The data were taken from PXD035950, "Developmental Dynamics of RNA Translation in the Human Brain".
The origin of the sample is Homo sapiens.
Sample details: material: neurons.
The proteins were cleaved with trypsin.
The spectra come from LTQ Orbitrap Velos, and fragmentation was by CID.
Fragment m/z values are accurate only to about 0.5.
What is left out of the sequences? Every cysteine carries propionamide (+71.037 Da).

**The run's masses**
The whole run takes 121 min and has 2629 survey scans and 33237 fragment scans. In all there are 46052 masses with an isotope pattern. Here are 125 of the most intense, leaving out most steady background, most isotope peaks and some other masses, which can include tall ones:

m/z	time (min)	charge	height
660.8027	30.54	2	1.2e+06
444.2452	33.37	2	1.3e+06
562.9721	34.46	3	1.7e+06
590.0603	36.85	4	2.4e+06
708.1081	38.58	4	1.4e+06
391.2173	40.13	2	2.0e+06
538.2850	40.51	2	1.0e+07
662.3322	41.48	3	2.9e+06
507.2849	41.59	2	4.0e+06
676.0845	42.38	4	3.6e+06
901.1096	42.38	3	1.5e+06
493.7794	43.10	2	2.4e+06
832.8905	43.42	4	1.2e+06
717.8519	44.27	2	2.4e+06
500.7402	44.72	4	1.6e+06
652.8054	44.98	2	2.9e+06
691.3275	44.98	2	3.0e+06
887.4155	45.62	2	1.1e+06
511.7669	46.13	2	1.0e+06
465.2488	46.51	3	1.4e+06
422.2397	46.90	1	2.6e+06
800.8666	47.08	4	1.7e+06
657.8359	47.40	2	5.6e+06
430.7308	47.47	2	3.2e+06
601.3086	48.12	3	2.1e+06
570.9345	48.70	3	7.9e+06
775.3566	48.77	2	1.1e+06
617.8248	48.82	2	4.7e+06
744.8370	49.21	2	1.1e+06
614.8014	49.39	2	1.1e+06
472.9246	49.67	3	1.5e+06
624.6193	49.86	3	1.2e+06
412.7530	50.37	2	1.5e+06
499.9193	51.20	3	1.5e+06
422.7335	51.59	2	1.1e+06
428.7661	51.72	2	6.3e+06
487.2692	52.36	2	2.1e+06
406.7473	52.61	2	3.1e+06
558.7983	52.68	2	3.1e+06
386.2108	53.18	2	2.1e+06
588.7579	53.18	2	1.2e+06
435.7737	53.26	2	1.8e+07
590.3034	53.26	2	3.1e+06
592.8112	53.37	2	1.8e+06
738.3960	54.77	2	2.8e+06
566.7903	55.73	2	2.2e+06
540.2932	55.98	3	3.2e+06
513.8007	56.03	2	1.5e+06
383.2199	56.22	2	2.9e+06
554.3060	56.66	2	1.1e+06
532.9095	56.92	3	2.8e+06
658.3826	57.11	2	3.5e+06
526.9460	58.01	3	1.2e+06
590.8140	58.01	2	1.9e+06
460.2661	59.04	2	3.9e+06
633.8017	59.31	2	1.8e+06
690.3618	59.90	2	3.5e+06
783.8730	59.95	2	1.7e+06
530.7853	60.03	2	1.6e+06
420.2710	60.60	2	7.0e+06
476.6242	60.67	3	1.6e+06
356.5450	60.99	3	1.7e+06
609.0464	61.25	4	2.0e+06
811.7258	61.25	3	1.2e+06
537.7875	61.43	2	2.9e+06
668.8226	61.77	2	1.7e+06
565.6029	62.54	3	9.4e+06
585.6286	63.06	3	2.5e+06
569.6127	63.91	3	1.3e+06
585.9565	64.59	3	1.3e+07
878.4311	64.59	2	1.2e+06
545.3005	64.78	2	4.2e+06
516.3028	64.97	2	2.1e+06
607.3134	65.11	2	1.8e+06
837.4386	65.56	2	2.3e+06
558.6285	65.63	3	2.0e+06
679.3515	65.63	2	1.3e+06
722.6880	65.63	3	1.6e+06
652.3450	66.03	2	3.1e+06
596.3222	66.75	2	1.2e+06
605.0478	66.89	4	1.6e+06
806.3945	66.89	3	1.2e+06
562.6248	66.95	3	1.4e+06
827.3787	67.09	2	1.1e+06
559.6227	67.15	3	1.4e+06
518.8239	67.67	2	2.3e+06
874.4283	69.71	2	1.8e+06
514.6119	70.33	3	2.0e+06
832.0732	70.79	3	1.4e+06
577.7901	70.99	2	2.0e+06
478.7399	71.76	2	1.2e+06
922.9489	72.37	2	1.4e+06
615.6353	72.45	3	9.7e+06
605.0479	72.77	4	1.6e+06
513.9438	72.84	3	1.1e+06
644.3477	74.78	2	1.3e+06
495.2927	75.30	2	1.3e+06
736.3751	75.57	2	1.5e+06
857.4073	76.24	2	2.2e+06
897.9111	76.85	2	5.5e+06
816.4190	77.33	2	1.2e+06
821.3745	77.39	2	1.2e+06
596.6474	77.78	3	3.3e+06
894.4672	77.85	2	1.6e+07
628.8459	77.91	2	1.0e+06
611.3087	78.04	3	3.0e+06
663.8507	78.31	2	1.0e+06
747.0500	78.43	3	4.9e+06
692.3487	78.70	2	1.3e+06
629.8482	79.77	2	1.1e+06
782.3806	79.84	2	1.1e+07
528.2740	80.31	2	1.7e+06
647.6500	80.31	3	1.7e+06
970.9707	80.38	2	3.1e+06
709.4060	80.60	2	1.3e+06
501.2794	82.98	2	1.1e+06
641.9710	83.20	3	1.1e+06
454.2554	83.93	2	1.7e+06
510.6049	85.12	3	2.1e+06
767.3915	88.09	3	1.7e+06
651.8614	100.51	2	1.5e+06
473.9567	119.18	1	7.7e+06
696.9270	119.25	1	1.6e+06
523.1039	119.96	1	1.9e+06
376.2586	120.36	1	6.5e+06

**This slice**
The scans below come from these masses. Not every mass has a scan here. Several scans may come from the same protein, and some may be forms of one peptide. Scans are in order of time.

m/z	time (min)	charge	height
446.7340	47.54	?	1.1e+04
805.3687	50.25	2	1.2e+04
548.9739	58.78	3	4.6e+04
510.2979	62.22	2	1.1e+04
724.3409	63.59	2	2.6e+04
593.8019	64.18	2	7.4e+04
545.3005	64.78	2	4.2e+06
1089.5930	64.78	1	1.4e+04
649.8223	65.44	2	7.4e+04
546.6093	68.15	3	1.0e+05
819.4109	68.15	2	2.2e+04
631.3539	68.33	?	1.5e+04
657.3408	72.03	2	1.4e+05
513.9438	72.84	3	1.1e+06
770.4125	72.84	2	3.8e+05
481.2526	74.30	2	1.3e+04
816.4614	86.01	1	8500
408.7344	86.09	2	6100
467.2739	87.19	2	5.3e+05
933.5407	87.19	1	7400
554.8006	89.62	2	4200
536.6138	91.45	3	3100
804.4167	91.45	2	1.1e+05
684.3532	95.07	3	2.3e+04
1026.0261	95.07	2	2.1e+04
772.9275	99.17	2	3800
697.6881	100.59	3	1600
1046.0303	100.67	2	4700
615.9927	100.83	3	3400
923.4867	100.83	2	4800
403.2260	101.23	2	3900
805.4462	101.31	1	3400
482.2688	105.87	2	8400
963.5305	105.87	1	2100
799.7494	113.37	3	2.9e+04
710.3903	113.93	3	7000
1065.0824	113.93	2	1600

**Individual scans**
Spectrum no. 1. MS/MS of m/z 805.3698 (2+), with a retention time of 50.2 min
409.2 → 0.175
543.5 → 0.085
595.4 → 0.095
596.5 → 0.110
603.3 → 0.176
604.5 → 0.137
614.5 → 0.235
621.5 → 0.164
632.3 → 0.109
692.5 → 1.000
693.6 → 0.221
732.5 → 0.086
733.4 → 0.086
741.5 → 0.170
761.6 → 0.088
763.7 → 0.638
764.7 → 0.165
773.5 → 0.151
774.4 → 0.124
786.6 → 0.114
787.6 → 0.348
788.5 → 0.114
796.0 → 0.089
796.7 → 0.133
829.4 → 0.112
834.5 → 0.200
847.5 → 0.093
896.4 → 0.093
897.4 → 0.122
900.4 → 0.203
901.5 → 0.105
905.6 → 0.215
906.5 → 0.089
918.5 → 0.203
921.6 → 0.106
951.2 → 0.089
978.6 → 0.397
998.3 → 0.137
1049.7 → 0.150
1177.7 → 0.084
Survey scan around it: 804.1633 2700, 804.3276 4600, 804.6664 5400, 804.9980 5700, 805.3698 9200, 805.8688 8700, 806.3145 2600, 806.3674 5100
Best match: ECEQAGSAAPSVFSR
Posterior probability: 99%
Protein: Musculoskeletal embryonic nuclear protein 1 (MUSTN1, Q8IVN3)
Ions assigned: 409.2 = y3, 595.4 = y5, 692.5 = y6, 763.7 = y7, 834.5 = y8, 921.6 = y9, 978.6 = y10, 1049.7 = y11, 1177.7 = y12, 632.3 = b5, 847.5 = b8, 918.5 = b9, 829.4 = b8-H2O, 900.4 = b9-H2O, 796.7 = parent-H2O(2+), 693.6 = y6 isotope, 764.7 = y7 isotope, 901.5 = b9-H2O isotope

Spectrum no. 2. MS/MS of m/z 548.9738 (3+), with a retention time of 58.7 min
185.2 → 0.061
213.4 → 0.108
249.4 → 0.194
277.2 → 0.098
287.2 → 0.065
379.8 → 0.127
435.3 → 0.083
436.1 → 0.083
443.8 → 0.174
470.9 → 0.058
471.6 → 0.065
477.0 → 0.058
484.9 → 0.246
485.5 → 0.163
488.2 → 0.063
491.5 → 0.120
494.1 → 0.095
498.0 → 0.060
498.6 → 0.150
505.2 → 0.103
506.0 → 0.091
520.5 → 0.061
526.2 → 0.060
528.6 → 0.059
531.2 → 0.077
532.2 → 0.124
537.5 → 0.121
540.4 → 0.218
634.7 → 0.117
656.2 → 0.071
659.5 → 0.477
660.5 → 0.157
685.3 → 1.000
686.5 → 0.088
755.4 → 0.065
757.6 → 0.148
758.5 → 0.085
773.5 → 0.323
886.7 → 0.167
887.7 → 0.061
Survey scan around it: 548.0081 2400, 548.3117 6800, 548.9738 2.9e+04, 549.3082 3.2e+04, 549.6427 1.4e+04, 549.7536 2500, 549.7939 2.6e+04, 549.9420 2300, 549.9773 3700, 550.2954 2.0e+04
Best match: LYTGKPNLVN[Deamidated]GLQAR
Posterior probability: 70%
Could also be: LYTGKPNLVNGLQ[Deamidated]AR (prob. 25%)
Positional isomers that this scan does not fully resolve.
Protein: Ergosterol biosynthetic protein 28 homolog (ERG28, Q9UKR5)
Ions assigned for the first candidate: 659.5 = y6, 379.8 = y7(2+), 634.7 = y12(2+), 685.3 = y13(2+), 277.2 = b2, 494.1 = b9(2+), 757.6 = y14-H2O(2+), 435.3 = b4 or b8-H2O(2+), 484.9 = b9-H2O(2+) or y9-NH3(2+)

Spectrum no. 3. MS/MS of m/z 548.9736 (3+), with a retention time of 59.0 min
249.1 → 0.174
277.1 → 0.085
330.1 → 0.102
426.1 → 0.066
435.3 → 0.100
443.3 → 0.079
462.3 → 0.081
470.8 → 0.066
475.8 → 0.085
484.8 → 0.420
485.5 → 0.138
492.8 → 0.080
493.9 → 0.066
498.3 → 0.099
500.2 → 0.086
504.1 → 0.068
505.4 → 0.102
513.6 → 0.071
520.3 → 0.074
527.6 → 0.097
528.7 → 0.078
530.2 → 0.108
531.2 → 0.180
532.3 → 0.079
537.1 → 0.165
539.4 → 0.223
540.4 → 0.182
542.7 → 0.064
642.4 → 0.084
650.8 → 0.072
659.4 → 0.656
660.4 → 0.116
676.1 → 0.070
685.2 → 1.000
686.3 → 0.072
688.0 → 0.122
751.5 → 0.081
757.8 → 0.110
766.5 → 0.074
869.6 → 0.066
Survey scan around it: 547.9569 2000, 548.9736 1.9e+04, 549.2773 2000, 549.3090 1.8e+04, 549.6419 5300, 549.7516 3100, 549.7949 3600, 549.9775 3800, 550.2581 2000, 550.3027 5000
Best match: not identified

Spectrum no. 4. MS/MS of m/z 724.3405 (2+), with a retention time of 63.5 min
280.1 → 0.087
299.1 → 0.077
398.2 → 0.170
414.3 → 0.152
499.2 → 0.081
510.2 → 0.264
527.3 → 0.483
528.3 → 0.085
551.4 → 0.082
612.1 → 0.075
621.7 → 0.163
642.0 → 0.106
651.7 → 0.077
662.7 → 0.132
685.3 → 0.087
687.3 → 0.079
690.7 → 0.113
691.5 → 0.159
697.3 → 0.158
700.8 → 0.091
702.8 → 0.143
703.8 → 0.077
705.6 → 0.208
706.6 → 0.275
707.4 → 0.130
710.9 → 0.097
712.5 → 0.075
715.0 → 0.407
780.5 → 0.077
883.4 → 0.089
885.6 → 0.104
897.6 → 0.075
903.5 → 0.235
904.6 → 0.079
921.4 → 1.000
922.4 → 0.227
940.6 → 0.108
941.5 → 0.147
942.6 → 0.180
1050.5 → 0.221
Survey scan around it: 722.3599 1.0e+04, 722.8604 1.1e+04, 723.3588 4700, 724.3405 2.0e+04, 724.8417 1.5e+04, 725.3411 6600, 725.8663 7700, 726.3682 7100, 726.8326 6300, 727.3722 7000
Best match: ALNVEPDGTGLTCS
Posterior probability: 85%
Could also be: something unlisted (prob. 15%)
Protein: Peroxiredoxin-5, mitochondrial (PRDX5, P30044)
Ions assigned: 280.1 = y2, 551.4 = y5, 921.4 = y9, 299.1 = b3, 398.2 = b4, 527.3 = b5, 897.6 = b9, 510.2 = b5-NH3, 499.2 = a5, 1050.5 = y10 or b11-NH3, 715.0 = parent-H2O(2+), 528.3 = b5 isotope, 922.4 = y9 isotope

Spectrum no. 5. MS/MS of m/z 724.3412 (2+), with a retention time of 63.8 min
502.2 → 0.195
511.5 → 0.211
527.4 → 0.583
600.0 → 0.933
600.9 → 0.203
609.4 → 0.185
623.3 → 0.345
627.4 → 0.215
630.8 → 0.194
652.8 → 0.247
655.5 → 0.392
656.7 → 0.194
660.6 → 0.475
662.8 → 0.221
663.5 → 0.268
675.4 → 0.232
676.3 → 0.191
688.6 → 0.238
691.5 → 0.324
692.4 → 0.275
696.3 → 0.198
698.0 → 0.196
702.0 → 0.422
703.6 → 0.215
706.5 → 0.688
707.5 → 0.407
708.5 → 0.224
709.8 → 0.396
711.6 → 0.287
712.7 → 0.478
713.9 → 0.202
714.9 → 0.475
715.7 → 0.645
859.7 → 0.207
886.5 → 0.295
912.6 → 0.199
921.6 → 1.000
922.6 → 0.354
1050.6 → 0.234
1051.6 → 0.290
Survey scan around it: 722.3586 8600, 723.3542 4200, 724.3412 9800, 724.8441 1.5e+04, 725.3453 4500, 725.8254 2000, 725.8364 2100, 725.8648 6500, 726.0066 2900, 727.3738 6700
Best match: ALNVEPDGTGLTCS
Posterior probability: 30%
Could also be: something unlisted (prob. 70%)
Protein: Peroxiredoxin-5, mitochondrial (PRDX5, P30044), if the peptide is right
Ions assigned: 709.8 = y7, 921.6 = y9, 1050.6 = y10, 527.4 = b5, 715.7 = parent-H2O(2+), 922.6 = y9 isotope

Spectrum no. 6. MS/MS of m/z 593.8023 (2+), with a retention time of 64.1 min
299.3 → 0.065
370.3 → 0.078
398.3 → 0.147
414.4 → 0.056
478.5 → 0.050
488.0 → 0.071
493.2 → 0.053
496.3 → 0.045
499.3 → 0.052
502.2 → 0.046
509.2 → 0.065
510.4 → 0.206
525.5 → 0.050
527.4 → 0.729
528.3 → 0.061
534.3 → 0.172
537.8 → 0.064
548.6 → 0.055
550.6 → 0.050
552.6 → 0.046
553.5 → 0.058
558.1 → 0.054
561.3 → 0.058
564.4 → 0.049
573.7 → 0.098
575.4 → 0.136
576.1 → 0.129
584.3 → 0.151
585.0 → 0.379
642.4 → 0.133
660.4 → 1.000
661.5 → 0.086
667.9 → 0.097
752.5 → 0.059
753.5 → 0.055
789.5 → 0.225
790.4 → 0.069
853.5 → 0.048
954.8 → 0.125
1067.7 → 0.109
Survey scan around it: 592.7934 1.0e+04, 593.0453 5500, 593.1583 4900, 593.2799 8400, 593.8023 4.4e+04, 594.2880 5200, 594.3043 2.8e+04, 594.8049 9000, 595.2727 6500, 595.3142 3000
Compared with scan 4, the neutral mass is about 261.08 Da lighter. Shared peaks include scan 4's b3, b4 and b5. Shifted by that mass: that scan's y9 to 660.4 (y7 here).
Best match: ALNVEPDGTGLT
Posterior probability: 85%
Could also be: something unlisted (prob. 15%)
Protein: Peroxiredoxin-5, mitochondrial (PRDX5, P30044)
Ions assigned: 660.4 = y7, 789.5 = y8, 299.3 = b3, 398.3 = b4, 527.4 = b5, 954.8 = b10, 1067.7 = b11, 642.4 = y7-H2O, 510.4 = b5-NH3, 370.3 = a4, 499.3 = a5, 585.0 = parent-H2O(2+), 528.3 = b5 isotope, 661.5 = y7 isotope, 790.4 = y8 isotope

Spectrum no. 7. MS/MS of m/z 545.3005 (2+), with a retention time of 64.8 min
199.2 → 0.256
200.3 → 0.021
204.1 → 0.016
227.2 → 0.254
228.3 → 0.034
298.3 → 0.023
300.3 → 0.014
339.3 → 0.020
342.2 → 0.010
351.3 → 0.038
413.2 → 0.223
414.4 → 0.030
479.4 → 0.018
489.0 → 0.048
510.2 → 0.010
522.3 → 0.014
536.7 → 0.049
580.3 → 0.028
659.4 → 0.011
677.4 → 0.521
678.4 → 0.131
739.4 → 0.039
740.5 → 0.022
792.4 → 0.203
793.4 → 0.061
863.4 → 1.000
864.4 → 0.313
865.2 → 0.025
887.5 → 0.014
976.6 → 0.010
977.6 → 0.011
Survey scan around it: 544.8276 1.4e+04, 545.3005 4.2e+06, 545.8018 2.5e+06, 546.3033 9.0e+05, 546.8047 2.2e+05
Best match: LLADPTGAFGK
Posterior probability: 99%
Protein: Peroxiredoxin-5, mitochondrial (PRDX5, P30044)
Ions assigned: 351.3 = y3, 580.3 = y6, 677.4 = y7, 339.3 = y7(2+), 792.4 = y8, 863.4 = y9, 489.0 = y10(2+), 227.2 = b2, 298.3 = b3, 413.2 = b4, 739.4 = b8, 199.2 = a2, 414.4 = b4 isotope, 678.4 = y7 isotope, 740.5 = b8 isotope, 793.4 = y8 isotope, 864.4 = y9 isotope

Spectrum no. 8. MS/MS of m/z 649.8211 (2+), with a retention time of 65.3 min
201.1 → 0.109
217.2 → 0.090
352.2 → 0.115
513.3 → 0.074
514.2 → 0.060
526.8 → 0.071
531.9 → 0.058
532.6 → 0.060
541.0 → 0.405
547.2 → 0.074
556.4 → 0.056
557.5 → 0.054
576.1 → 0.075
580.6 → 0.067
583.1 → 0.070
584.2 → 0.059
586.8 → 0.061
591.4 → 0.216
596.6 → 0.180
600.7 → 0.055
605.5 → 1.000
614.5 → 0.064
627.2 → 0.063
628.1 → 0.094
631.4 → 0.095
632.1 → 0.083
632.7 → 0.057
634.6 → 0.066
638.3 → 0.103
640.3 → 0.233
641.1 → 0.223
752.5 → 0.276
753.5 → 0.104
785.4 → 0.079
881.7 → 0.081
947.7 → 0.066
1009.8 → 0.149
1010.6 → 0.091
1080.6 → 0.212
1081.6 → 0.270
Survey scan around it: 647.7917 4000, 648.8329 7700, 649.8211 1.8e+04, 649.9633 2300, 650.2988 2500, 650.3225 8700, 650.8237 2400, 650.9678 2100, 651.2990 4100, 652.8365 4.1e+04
Best match: THLPGFVEQAEA
Posterior probability: 99%
Protein: Peroxiredoxin-5, mitochondrial (PRDX5, P30044)
Ions assigned: 547.2 = y5, 947.7 = y9, 352.2 = b3, 752.5 = b7, 881.7 = b8, 1009.8 = b9, 1080.6 = b10, 541.0 = b10(2+), 605.5 = b11(2+), 201.1 = y2-H2O, 753.5 = b7 isotope, 1010.6 = b9 isotope

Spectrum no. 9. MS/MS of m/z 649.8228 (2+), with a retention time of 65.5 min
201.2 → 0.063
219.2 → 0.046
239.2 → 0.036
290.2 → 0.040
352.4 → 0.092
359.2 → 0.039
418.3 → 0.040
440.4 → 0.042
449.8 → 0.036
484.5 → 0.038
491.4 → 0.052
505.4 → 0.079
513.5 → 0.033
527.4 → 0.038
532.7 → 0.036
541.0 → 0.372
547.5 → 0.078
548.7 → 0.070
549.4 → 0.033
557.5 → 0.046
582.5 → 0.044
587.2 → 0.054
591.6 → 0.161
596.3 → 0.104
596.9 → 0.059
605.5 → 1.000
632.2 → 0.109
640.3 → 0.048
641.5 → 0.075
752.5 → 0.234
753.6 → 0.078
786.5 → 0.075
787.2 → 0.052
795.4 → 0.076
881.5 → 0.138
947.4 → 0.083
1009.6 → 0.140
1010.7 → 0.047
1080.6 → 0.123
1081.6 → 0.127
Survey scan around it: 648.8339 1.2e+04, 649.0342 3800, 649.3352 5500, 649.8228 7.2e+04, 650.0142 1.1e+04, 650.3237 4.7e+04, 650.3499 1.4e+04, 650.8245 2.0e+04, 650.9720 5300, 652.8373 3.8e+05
The same precursor as scan 8 and at about the same time. Recurring here: scan 8's b7, b8, b9, b10, b10(2+), b11(2+), y5 and y9.
Best match: THLPGFVEQAEA
Posterior probability: 99%
Protein: Peroxiredoxin-5, mitochondrial (PRDX5, P30044)
Ions assigned: 219.2 = y2, 290.2 = y3, 418.3 = y4, 547.5 = y5, 947.4 = y9, 239.2 = b2, 352.4 = b3, 752.5 = b7, 881.5 = b8, 1009.6 = b9, 1080.6 = b10, 541.0 = b10(2+), 605.5 = b11(2+), 201.2 = y2-H2O, 753.6 = b7 isotope, 1010.7 = b9 isotope

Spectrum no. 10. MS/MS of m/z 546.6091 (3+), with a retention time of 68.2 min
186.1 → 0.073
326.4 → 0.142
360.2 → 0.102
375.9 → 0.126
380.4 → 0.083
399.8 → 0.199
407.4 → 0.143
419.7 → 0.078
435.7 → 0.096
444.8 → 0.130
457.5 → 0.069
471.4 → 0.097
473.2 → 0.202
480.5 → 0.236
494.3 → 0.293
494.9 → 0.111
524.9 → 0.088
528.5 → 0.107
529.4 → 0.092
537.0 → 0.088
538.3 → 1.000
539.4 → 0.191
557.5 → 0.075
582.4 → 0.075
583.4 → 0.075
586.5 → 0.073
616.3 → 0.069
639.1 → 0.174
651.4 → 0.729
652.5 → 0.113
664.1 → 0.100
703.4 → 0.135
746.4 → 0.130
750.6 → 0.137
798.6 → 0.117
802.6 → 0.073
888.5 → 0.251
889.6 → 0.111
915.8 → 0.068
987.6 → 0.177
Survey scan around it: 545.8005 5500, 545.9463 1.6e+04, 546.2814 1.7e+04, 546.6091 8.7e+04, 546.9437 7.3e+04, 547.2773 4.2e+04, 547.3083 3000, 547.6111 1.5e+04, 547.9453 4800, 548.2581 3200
Best match: GKIEEDSEVLMM[Oxidation]IK
Posterior probability: 95%
Could also be: GKIEEDSEVLM[Oxidation]MIK (prob. 5%)
Positional isomers that this scan does not fully resolve.
Protein: Protein CutA (CUTA, O60888)
Ions assigned for the first candidate: 407.4 = y3, 538.3 = y4, 651.4 = y5, 326.4 = y5(2+), 750.6 = y6, 375.9 = y6(2+), 557.5 = b5, 380.4 = b7(2+), 888.5 = b8, 444.8 = b8(2+), 987.6 = b9, 494.3 = b9(2+), 616.3 = b11(2+), 746.4 = b13(2+), 652.5 = y5 isotope, 889.6 = b8 isotope

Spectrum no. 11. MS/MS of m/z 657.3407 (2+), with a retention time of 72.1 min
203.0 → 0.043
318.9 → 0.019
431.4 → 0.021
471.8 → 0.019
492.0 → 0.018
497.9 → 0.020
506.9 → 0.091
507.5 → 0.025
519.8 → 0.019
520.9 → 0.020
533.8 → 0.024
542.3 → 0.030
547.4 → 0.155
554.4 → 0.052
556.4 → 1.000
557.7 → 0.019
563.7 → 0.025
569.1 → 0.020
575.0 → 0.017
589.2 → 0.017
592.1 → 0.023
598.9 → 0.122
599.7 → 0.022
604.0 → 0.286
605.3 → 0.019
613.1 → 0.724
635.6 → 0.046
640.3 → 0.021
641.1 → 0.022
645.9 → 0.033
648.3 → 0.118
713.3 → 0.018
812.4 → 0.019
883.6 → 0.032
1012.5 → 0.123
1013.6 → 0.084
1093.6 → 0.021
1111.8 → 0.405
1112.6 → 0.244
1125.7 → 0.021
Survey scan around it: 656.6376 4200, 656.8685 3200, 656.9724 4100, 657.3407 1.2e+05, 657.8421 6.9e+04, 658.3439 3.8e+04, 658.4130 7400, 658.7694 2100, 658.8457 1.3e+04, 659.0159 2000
Best match: SVHPYEVAEVIA
Posterior probability: 99%
Protein: Protein CutA (CUTA, O60888)
Ions assigned: 431.4 = y4, 883.6 = b8, 1012.5 = b9, 506.9 = b9(2+), 1111.8 = b10, 613.1 = b11(2+), 1093.6 = b10-H2O, 547.4 = b10-H2O(2+), 604.0 = b11-H2O(2+), 556.4 = b10(2+) or a5, 648.3 = parent-H2O(2+), 1013.6 = b9 isotope

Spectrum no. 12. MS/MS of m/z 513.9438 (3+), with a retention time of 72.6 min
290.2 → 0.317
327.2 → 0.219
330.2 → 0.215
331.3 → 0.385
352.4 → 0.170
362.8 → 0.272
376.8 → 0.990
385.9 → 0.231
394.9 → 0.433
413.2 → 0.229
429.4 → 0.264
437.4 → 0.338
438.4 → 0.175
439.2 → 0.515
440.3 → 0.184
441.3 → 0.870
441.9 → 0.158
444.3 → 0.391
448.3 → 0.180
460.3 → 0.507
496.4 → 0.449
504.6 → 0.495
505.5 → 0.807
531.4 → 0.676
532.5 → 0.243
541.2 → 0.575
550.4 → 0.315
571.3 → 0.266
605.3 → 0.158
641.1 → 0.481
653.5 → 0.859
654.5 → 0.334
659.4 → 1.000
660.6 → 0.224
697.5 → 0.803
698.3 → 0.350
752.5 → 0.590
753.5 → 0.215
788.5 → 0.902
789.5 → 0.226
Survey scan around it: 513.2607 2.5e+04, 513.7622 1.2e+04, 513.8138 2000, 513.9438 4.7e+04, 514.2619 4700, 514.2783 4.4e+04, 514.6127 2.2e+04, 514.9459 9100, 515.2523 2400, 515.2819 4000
Against scan 9, the neutral mass is about 241.18 Da heavier. Shared peaks include scan 9's b3, b7, b10(2+) and b11(2+). Moved by the same mass: that scan's y2 to 460.3 (y4 here), y3 to 531.4 (y5 here), y4 to 659.4 (y6 here), y5 to 788.5 (y7 here).
Best match: THLPGFVEQAEALK
Posterior probability: 99%
Protein: Peroxiredoxin-5, mitochondrial (PRDX5, P30044)
Ions assigned: 331.3 = y3, 460.3 = y4, 531.4 = y5, 659.4 = y6, 330.2 = y6(2+), 788.5 = y7, 394.9 = y7(2+), 444.3 = y8(2+), 352.4 = b3, 653.5 = b6, 327.2 = b6(2+), 752.5 = b7, 376.8 = b7(2+), 441.3 = b8(2+), 505.5 = b9(2+), 541.2 = b10(2+), 605.3 = b11(2+), 641.1 = b12(2+), 697.5 = b13(2+), 385.9 = y7-H2O(2+), 532.5 = y5 isotope, 654.5 = b6 isotope, 753.5 = b7 isotope, 789.5 = y7 isotope

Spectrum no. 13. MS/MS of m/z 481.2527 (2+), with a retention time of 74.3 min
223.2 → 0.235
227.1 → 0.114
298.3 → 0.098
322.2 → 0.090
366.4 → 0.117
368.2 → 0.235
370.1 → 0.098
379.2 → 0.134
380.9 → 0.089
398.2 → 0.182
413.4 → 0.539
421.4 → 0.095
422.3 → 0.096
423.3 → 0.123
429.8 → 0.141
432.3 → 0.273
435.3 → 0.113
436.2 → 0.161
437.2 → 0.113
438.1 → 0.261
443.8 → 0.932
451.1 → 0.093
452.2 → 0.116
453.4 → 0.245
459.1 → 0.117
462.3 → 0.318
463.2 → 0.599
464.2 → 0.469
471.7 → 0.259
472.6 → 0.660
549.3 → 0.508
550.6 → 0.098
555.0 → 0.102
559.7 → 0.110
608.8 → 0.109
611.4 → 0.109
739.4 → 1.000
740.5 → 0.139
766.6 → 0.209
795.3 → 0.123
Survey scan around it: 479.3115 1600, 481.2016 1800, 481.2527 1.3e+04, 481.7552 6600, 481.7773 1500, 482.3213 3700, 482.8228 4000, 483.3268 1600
Relative to scan 7, this peptide measures about 128.10 Da lighter. Shared peaks include that scan's b2, b3, b4 and b8. Moved by the same mass: scan 7's y3 to 223.2 (y2 here), y6 to 452.2 (y5 here), y7 to 549.3 (y6 here).
Best match: LLADPTGAFG
Posterior probability: 99%
Protein: Peroxiredoxin-5, mitochondrial (PRDX5, P30044)
Ions assigned: 223.2 = y2, 452.2 = y5, 549.3 = y6, 227.1 = b2, 298.3 = b3, 413.4 = b4, 611.4 = b6, 739.4 = b8, 472.6 = parent-H2O(2+), 740.5 = b8 isotope

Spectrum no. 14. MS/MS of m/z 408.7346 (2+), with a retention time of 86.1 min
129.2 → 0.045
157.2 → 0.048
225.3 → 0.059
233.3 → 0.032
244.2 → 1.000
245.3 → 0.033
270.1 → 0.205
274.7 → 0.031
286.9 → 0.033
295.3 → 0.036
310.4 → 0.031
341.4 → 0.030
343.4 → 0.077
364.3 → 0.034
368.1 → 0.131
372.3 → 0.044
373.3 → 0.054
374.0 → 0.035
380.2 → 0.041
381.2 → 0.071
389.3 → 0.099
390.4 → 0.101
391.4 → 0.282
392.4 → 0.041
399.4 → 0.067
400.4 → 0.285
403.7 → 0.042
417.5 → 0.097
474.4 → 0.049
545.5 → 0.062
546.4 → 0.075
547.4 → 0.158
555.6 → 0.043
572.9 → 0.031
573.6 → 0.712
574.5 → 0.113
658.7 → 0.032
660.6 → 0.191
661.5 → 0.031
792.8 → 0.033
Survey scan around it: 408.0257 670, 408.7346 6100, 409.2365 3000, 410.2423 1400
Best match: GVLFGVPGA
Posterior probability: 99%
Protein: Peroxiredoxin-5, mitochondrial (PRDX5, P30044)
Ions assigned: 244.2 = y3, 343.4 = y4, 547.4 = y6, 660.6 = y7, 157.2 = b2, 270.1 = b3, 417.5 = b4, 474.4 = b5, 573.6 = b6, 399.4 = b4-H2O, 545.5 = a6, 574.5 = b6 isotope, 661.5 = y7 isotope

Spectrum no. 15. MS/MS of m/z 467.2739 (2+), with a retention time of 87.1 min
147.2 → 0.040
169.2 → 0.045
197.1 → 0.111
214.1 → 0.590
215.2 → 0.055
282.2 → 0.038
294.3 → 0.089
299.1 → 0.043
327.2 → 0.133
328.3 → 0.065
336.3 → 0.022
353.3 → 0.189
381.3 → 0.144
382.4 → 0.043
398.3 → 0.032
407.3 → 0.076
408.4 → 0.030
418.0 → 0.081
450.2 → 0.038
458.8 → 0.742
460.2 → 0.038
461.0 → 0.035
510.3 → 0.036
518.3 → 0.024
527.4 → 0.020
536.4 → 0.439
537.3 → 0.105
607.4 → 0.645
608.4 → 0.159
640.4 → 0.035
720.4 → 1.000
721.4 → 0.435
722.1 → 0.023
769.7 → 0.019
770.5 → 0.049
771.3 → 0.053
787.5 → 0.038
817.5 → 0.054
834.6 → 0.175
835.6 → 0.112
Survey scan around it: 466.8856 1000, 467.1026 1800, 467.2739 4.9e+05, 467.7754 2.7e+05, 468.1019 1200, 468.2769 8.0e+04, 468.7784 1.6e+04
Best match: VNLAELFK
Posterior probability: 99%
Protein: Peroxiredoxin-5, mitochondrial (PRDX5, P30044)
Ions assigned: 147.2 = y1, 294.3 = y2, 407.3 = y3, 536.4 = y4, 607.4 = y5, 720.4 = y6, 834.6 = y7, 418.0 = y7(2+), 214.1 = b2, 327.2 = b3, 398.3 = b4, 527.4 = b5, 640.4 = b6, 787.5 = b7, 518.3 = y4-H2O, 817.5 = y7-NH3, 197.1 = b2-NH3, 381.3 = b4-NH3, 510.3 = b5-NH3, 769.7 = b7-H2O, 770.5 = b7-NH3, 382.4 = b4-NH3 isotope, 537.3 = y4 isotope, 608.4 = y5 isotope, 721.4 = y6 isotope, 835.6 = y7 isotope

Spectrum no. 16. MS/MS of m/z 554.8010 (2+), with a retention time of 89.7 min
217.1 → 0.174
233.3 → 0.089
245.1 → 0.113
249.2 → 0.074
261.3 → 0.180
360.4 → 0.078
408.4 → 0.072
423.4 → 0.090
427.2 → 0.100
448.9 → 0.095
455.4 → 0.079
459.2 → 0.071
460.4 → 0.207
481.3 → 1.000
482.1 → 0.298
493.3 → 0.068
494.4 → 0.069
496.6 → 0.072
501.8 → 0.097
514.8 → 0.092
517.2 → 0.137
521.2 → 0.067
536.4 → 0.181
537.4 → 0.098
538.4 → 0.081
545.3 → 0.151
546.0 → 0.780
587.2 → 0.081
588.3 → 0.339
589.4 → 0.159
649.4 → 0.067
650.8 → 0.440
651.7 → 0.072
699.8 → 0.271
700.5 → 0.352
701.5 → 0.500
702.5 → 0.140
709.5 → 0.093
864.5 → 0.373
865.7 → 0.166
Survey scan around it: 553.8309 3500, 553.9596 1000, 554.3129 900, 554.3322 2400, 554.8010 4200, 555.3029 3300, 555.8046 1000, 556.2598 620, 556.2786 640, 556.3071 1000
Best match: FPYLQWVR
Posterior probability: 99%
Protein: Protein CutA (CUTA, O60888)
Ions assigned: 460.4 = y3, 588.3 = y4, 701.5 = y5, 864.5 = y6, 481.3 = y7(2+), 245.1 = b2, 408.4 = b3, 521.2 = b4, 649.4 = b5, 217.1 = a2, 493.3 = a4, 546.0 = parent-H2O(2+), 589.4 = y4 isotope, 702.5 = y5 isotope

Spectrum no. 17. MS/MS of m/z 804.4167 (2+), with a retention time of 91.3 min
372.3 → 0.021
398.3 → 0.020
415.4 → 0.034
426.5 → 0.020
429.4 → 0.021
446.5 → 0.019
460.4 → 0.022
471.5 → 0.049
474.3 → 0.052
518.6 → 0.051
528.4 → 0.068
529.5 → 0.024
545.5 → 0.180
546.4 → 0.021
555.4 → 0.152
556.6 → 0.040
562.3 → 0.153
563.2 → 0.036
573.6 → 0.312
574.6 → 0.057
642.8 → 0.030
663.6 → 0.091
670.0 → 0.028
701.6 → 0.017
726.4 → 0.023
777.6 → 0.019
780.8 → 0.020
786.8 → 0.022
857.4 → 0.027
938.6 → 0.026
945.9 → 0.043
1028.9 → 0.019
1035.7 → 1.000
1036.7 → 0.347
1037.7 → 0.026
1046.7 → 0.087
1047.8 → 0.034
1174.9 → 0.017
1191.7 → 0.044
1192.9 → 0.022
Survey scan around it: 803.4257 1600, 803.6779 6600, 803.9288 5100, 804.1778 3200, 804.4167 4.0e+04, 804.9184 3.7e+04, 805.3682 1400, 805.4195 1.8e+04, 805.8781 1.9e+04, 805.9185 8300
Relative to scan 14, the neutral mass is about 791.36 Da heavier. Recurring here: that scan's b5 and b6. Moved by the same mass: that scan's y3 to 1035.7 (y10 here).
Best match: GVLFGVPGAFTPGCSK
Posterior probability: 90%
Protein: Peroxiredoxin-5, mitochondrial (PRDX5, P30044)
Ions assigned: 562.3 = y5, 663.6 = y6, 938.6 = y9, 1035.7 = y10, 518.6 = y10(2+), 1191.7 = y12, 670.0 = y13(2+), 474.3 = b5, 573.6 = b6, 1046.7 = b11, 555.4 = b6-H2O, 545.5 = a6, 556.6 = b6-H2O isotope, 563.2 = y5 isotope, 574.6 = b6 isotope, 1036.7 = y10 isotope, 1047.8 = b11 isotope, 1192.9 = y12 isotope

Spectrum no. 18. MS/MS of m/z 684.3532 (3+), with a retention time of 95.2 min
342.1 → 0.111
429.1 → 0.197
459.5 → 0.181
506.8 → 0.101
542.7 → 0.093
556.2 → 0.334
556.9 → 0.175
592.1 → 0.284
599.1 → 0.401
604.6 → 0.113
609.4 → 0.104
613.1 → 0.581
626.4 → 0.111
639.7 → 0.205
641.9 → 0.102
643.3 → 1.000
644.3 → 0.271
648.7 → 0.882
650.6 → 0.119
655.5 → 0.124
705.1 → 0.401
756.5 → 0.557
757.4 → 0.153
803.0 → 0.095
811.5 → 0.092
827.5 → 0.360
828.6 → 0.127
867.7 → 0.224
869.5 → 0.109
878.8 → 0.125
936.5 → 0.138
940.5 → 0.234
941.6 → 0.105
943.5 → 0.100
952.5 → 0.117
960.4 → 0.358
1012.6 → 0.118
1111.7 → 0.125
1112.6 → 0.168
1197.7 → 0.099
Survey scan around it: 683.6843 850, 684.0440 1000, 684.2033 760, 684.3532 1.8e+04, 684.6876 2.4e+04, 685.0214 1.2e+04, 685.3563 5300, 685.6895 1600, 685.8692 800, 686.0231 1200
Against scan 11, the neutral mass is about 737.37 Da heavier. Recurring here: scan 11's b9, b9(2+), b10 and b11(2+).
Best match: SVHPYEVAEVIALPVEQGN
Posterior probability: 90%
Protein: Protein CutA (CUTA, O60888)
Ions assigned: 643.3 = y6, 756.5 = y7, 827.5 = y8, 940.5 = y9, 1012.6 = b9, 506.8 = b9(2+), 1111.7 = b10, 556.2 = b10(2+), 613.1 = b11(2+), 648.7 = b12(2+), 705.1 = b13(2+), 803.0 = b15(2+), 867.7 = b16(2+), 960.4 = b18(2+), 429.1 = y4-H2O, 626.4 = y6-NH3, 644.3 = y6 isotope, 757.4 = y7 isotope, 828.6 = y8 isotope, 941.6 = y9 isotope

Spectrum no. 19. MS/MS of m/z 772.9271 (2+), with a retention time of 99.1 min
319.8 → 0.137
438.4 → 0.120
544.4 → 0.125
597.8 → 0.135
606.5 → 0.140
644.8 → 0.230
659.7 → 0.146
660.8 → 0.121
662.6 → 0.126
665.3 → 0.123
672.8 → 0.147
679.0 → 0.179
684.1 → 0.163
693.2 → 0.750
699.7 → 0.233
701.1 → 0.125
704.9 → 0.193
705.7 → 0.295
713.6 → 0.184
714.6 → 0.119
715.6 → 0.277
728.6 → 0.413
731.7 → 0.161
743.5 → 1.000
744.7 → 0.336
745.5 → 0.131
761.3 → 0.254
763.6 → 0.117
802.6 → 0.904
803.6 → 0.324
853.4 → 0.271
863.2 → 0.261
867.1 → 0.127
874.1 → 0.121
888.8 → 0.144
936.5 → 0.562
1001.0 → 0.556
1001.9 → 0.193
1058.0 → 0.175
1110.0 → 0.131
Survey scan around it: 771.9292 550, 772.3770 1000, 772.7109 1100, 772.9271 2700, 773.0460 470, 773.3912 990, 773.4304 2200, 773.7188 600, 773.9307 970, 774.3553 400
Best match: AKEAPFVPVGIAGFAA
Posterior probability: 90%
Protein: HIG1 domain family member 1A, mitochondrial (HIGD1A, Q9Y241)
Ions assigned: 606.5 = y7, 705.7 = y8, 802.6 = y9, 743.5 = b7, 693.2 = b14(2+), 715.6 = a7, 728.6 = b15(2+) or y15-H2O(2+), 744.7 = b7 isotope, 803.6 = y9 isotope

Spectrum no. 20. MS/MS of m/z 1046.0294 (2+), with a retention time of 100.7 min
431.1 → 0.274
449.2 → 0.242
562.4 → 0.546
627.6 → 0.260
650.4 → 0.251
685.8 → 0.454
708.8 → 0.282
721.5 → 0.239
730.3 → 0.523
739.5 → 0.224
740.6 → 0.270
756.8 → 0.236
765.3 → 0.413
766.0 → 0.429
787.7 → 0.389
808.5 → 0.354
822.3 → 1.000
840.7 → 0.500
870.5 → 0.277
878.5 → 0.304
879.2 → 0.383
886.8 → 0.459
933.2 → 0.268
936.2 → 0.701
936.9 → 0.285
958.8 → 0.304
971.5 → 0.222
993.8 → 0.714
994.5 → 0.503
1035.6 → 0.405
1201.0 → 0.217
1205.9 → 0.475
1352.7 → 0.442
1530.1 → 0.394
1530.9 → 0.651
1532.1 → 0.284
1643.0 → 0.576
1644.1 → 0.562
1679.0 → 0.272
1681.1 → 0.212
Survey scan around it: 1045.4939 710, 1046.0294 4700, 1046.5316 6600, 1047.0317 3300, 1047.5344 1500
Relative to scan 7, the neutral mass is about 1001.46 Da heavier. Recurring here: that scan's b8. Moved by the same mass: that scan's y3 to 1352.7 (y12 here), y7 to 1679.0 (y16 here).
Best match: LLADPTGAFGKETDLLLDDS
Posterior probability: 99%
Protein: Peroxiredoxin-5, mitochondrial (PRDX5, P30044)
Ions assigned: 449.2 = y4, 562.4 = y5, 1205.9 = y11, 1352.7 = y12, 1679.0 = y16, 933.2 = y18(2+), 739.5 = b8, 886.8 = b9, 1201.0 = b12, 1530.1 = b15, 1643.0 = b16, 822.3 = b16(2+), 936.2 = b18(2+), 993.8 = b19(2+), 650.4 = b7-H2O, 721.5 = b8-H2O, 1644.1 = b16 isotope

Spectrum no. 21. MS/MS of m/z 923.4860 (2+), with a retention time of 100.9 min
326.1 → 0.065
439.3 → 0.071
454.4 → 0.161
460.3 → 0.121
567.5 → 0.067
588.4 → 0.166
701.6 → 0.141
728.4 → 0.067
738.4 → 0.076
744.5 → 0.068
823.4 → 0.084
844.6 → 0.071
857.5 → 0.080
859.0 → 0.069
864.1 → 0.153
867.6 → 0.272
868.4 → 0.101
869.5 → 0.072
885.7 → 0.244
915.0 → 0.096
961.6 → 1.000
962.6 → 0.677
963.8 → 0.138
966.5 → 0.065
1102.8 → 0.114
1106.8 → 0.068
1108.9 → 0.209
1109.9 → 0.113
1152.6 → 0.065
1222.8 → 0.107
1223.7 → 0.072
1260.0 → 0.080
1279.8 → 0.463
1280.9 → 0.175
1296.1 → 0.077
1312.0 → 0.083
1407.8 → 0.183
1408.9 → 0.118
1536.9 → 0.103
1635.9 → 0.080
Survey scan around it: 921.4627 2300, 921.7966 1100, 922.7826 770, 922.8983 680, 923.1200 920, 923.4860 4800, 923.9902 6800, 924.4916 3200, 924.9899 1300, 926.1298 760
Relative to scan 16, the neutral mass is about 737.37 Da heavier. Shared peaks include scan 16's y3, y4 and y5.
Best match: LPVEQGNFPYLQWVR
Posterior probability: 99%
Protein: Protein CutA (CUTA, O60888)
Ions assigned: 460.3 = y3, 588.4 = y4, 701.6 = y5, 961.6 = y7, 1108.9 = y8, 1222.8 = y9, 1279.8 = y10, 1407.8 = y11, 1536.9 = y12, 1635.9 = y13, 439.3 = b4, 567.5 = b5, 738.4 = b7, 885.7 = b8, 867.6 = b8-H2O, 857.5 = a8, 868.4 = b8-H2O isotope, 962.6 = y7 isotope, 1109.9 = y8 isotope, 1223.7 = y9 isotope, 1280.9 = y10 isotope, 1408.9 = y11 isotope

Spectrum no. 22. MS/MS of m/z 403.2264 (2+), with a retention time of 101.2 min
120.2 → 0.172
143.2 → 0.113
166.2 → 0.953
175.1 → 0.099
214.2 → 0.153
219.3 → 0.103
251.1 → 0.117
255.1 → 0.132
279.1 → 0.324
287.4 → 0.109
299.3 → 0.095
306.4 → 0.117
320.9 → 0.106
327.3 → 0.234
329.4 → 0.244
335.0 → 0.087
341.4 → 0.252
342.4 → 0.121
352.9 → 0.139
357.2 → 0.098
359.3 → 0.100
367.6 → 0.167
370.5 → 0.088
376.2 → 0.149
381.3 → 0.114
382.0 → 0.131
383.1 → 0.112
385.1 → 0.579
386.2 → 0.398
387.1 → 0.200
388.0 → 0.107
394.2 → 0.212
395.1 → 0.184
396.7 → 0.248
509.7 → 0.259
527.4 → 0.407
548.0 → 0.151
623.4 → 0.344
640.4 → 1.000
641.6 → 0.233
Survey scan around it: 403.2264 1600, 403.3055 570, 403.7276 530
Compared with scan 15, this peptide measures about 128.10 Da lighter. Recurring here: that scan's b2, b3, b5 and b6. Shifted by that mass: scan 15's y2 to 166.2 (y1 here), y3 to 279.1 (y2 here).
Best match: VNLAELF
Posterior probability: 90%
Protein: Peroxiredoxin-5, mitochondrial (PRDX5, P30044)
Ions assigned: 166.2 = y1, 279.1 = y2, 214.2 = b2, 327.3 = b3, 527.4 = b5, 640.4 = b6, 381.3 = b4-NH3, 623.4 = b6-NH3, 299.3 = a3, 394.2 = parent-H2O(2+), 120.2 = Imm-F, 641.6 = b6 isotope

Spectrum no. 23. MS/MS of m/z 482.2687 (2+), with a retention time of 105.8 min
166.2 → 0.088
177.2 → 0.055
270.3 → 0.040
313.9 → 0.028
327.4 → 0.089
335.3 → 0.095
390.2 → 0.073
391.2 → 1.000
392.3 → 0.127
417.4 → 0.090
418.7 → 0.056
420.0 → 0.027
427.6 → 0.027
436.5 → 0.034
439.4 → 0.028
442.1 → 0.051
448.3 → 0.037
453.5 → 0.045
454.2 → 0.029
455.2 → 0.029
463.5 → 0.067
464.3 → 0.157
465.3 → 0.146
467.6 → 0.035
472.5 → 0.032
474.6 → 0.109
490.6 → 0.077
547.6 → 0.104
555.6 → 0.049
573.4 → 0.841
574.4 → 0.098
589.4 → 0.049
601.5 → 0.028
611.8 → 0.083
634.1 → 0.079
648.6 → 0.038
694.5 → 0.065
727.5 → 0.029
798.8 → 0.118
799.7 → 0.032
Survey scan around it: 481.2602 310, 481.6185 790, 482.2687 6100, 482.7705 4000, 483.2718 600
Compared with scan 14, the neutral mass is about 147.07 Da heavier. Recurring here: scan 14's b3, b4, b5 and b6. Shifted by that mass: that scan's y3 to 391.2 (y4 here), y4 to 490.6 (y5 here), y6 to 694.5 (y7 here).
Best match: GVLFGVPGAF
Posterior probability: 99%
Protein: Peroxiredoxin-5, mitochondrial (PRDX5, P30044)
Ions assigned: 166.2 = y1, 391.2 = y4, 490.6 = y5, 547.6 = y6, 694.5 = y7, 270.3 = b3, 417.4 = b4, 474.6 = b5, 573.4 = b6, 727.5 = b8, 798.8 = b9, 555.6 = b6-H2O, 392.3 = y4 isotope, 574.4 = b6 isotope, 799.7 = b9 isotope

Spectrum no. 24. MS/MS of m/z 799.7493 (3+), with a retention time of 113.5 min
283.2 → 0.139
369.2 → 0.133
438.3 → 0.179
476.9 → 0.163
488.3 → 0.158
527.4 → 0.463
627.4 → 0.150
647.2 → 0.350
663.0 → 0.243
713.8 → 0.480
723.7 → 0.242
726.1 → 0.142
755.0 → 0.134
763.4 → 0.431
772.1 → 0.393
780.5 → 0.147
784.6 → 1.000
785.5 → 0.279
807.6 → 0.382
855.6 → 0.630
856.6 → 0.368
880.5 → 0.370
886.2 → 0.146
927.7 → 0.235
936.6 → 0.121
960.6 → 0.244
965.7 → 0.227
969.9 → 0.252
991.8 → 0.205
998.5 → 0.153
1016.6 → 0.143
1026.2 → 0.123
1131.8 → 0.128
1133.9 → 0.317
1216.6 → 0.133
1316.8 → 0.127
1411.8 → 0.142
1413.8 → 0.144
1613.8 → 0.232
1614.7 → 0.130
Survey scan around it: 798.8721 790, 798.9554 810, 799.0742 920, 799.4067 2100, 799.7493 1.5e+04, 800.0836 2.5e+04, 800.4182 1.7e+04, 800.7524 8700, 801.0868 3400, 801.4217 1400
Best match: ALNVEPDGTGLTCSLAPNIISQL
Posterior probability: 60%
Could also be: something unlisted (prob. 40%)
Protein: Peroxiredoxin-5, mitochondrial (PRDX5, P30044), if the peptide is right
Ions assigned: 784.6 = y7, 855.6 = y8, 527.4 = b5, 772.1 = b15(2+), 1613.8 = b16, 807.6 = b16(2+), 969.9 = b19(2+), 1026.2 = b20(2+), 1133.9 = b22(2+), 880.5 = b9-NH3, 936.6 = b10-H2O, 663.0 = b13-H2O(2+), 1411.8 = b14-H2O, 960.6 = b19-H2O(2+), 785.5 = y7 isotope, 856.6 = y8 isotope, 1614.7 = b16 isotope

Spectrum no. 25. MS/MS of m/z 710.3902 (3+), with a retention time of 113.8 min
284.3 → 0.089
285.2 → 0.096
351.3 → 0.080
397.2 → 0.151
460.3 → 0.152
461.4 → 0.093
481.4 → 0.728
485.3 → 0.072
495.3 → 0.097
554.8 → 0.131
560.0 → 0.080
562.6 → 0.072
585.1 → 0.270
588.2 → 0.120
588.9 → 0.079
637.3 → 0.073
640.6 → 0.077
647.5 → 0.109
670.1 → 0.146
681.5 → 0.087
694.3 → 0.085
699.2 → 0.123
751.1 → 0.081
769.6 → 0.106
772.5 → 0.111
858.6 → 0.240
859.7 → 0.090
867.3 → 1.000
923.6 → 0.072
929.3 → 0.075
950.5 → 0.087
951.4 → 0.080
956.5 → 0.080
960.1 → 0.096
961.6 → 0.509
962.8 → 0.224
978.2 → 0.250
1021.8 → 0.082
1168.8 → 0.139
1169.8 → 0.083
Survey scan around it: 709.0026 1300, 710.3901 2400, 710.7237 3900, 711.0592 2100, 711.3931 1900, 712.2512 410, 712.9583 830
Relative to scan 21, this peptide measures about 283.19 Da heavier. Shared peaks include that scan's y3, y4 and y7. Shifted by that mass: scan 21's b8 to 1168.8 (b11 here).
Best match: VIALPVEQGNFPYLQWVR
Posterior probability: 90%
Protein: Protein CutA (CUTA, O60888)
Ions assigned: 460.3 = y3, 588.2 = y4, 351.3 = y5(2+), 961.6 = y7, 481.4 = y7(2+), 554.8 = y8(2+), 640.6 = y10(2+), 867.3 = y14(2+), 923.6 = y15(2+), 284.3 = b3, 397.2 = b4, 1168.8 = b11, 585.1 = b11(2+), 978.2 = b17(2+), 962.8 = y7 isotope, 1169.8 = b11 isotope

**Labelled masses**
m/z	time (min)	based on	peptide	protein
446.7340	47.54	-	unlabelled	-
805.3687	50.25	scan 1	ECEQAGSAAPSVFSR	MUSTN1
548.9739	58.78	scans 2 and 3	LYTGKPNLVN[Deamidated]GLQAR (site uncertain)	ERG28
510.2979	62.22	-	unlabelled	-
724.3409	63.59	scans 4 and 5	ALNVEPDGTGLTCS	PRDX5
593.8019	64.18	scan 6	ALNVEPDGTGLT	PRDX5
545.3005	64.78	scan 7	LLADPTGAFGK	PRDX5
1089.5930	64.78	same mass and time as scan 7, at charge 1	LLADPTGAFGK	PRDX5
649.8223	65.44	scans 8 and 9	THLPGFVEQAEA	PRDX5
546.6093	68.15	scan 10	GKIEEDSEVLMM[Oxidation]IK (site uncertain)	CUTA
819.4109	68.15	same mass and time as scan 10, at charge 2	GKIEEDSEVLMM[Oxidation]IK (site uncertain)	CUTA
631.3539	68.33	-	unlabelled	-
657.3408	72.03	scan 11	SVHPYEVAEVIA	CUTA
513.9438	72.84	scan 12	THLPGFVEQAEALK	PRDX5
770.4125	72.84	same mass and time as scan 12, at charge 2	THLPGFVEQAEALK	PRDX5
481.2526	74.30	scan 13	LLADPTGAFG	PRDX5
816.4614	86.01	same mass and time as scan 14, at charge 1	GVLFGVPGA	PRDX5
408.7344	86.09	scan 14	GVLFGVPGA	PRDX5
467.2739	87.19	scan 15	VNLAELFK	PRDX5
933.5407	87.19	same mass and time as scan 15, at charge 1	VNLAELFK	PRDX5
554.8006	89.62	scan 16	FPYLQWVR	CUTA
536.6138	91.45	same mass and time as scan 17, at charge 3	GVLFGVPGAFTPGCSK	PRDX5
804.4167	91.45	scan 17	GVLFGVPGAFTPGCSK	PRDX5
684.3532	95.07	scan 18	SVHPYEVAEVIALPVEQGN	CUTA
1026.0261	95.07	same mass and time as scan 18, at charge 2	SVHPYEVAEVIALPVEQGN	CUTA
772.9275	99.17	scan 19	AKEAPFVPVGIAGFAA	HIGD1A
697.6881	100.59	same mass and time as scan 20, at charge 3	LLADPTGAFGKETDLLLDDS	PRDX5
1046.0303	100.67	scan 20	LLADPTGAFGKETDLLLDDS	PRDX5
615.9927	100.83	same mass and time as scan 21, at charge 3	LPVEQGNFPYLQWVR	CUTA
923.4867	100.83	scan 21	LPVEQGNFPYLQWVR	CUTA
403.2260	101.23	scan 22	VNLAELF	PRDX5
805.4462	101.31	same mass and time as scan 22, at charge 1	VNLAELF	PRDX5
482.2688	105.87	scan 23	GVLFGVPGAF	PRDX5
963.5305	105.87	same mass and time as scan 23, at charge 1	GVLFGVPGAF	PRDX5
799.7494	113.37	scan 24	ALNVEPDGTGLTCSLAPNIISQL (uncertain)	PRDX5, if the peptide is right
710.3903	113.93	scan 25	VIALPVEQGNFPYLQWVR	CUTA
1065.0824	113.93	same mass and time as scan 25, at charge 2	VIALPVEQGNFPYLQWVR	CUTA

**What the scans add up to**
- Scans 4, 6, 7, 8, 9, 12, 13, 14, 15, 17, 20, 22 and 23: 12 peptides of Peroxiredoxin-5, mitochondrial (PRDX5, P30044). These scans cover residues 76-83, 87-116, 149-168 and 192-205 of its 214 residues. Scans 5 and 24 may belong here too.
- Scans 10, 11, 16, 18, 21 and 25: 6 peptides of Protein CutA (CUTA, O60888). These scans cover residues 111-124 and 139-165 of its 179 residues.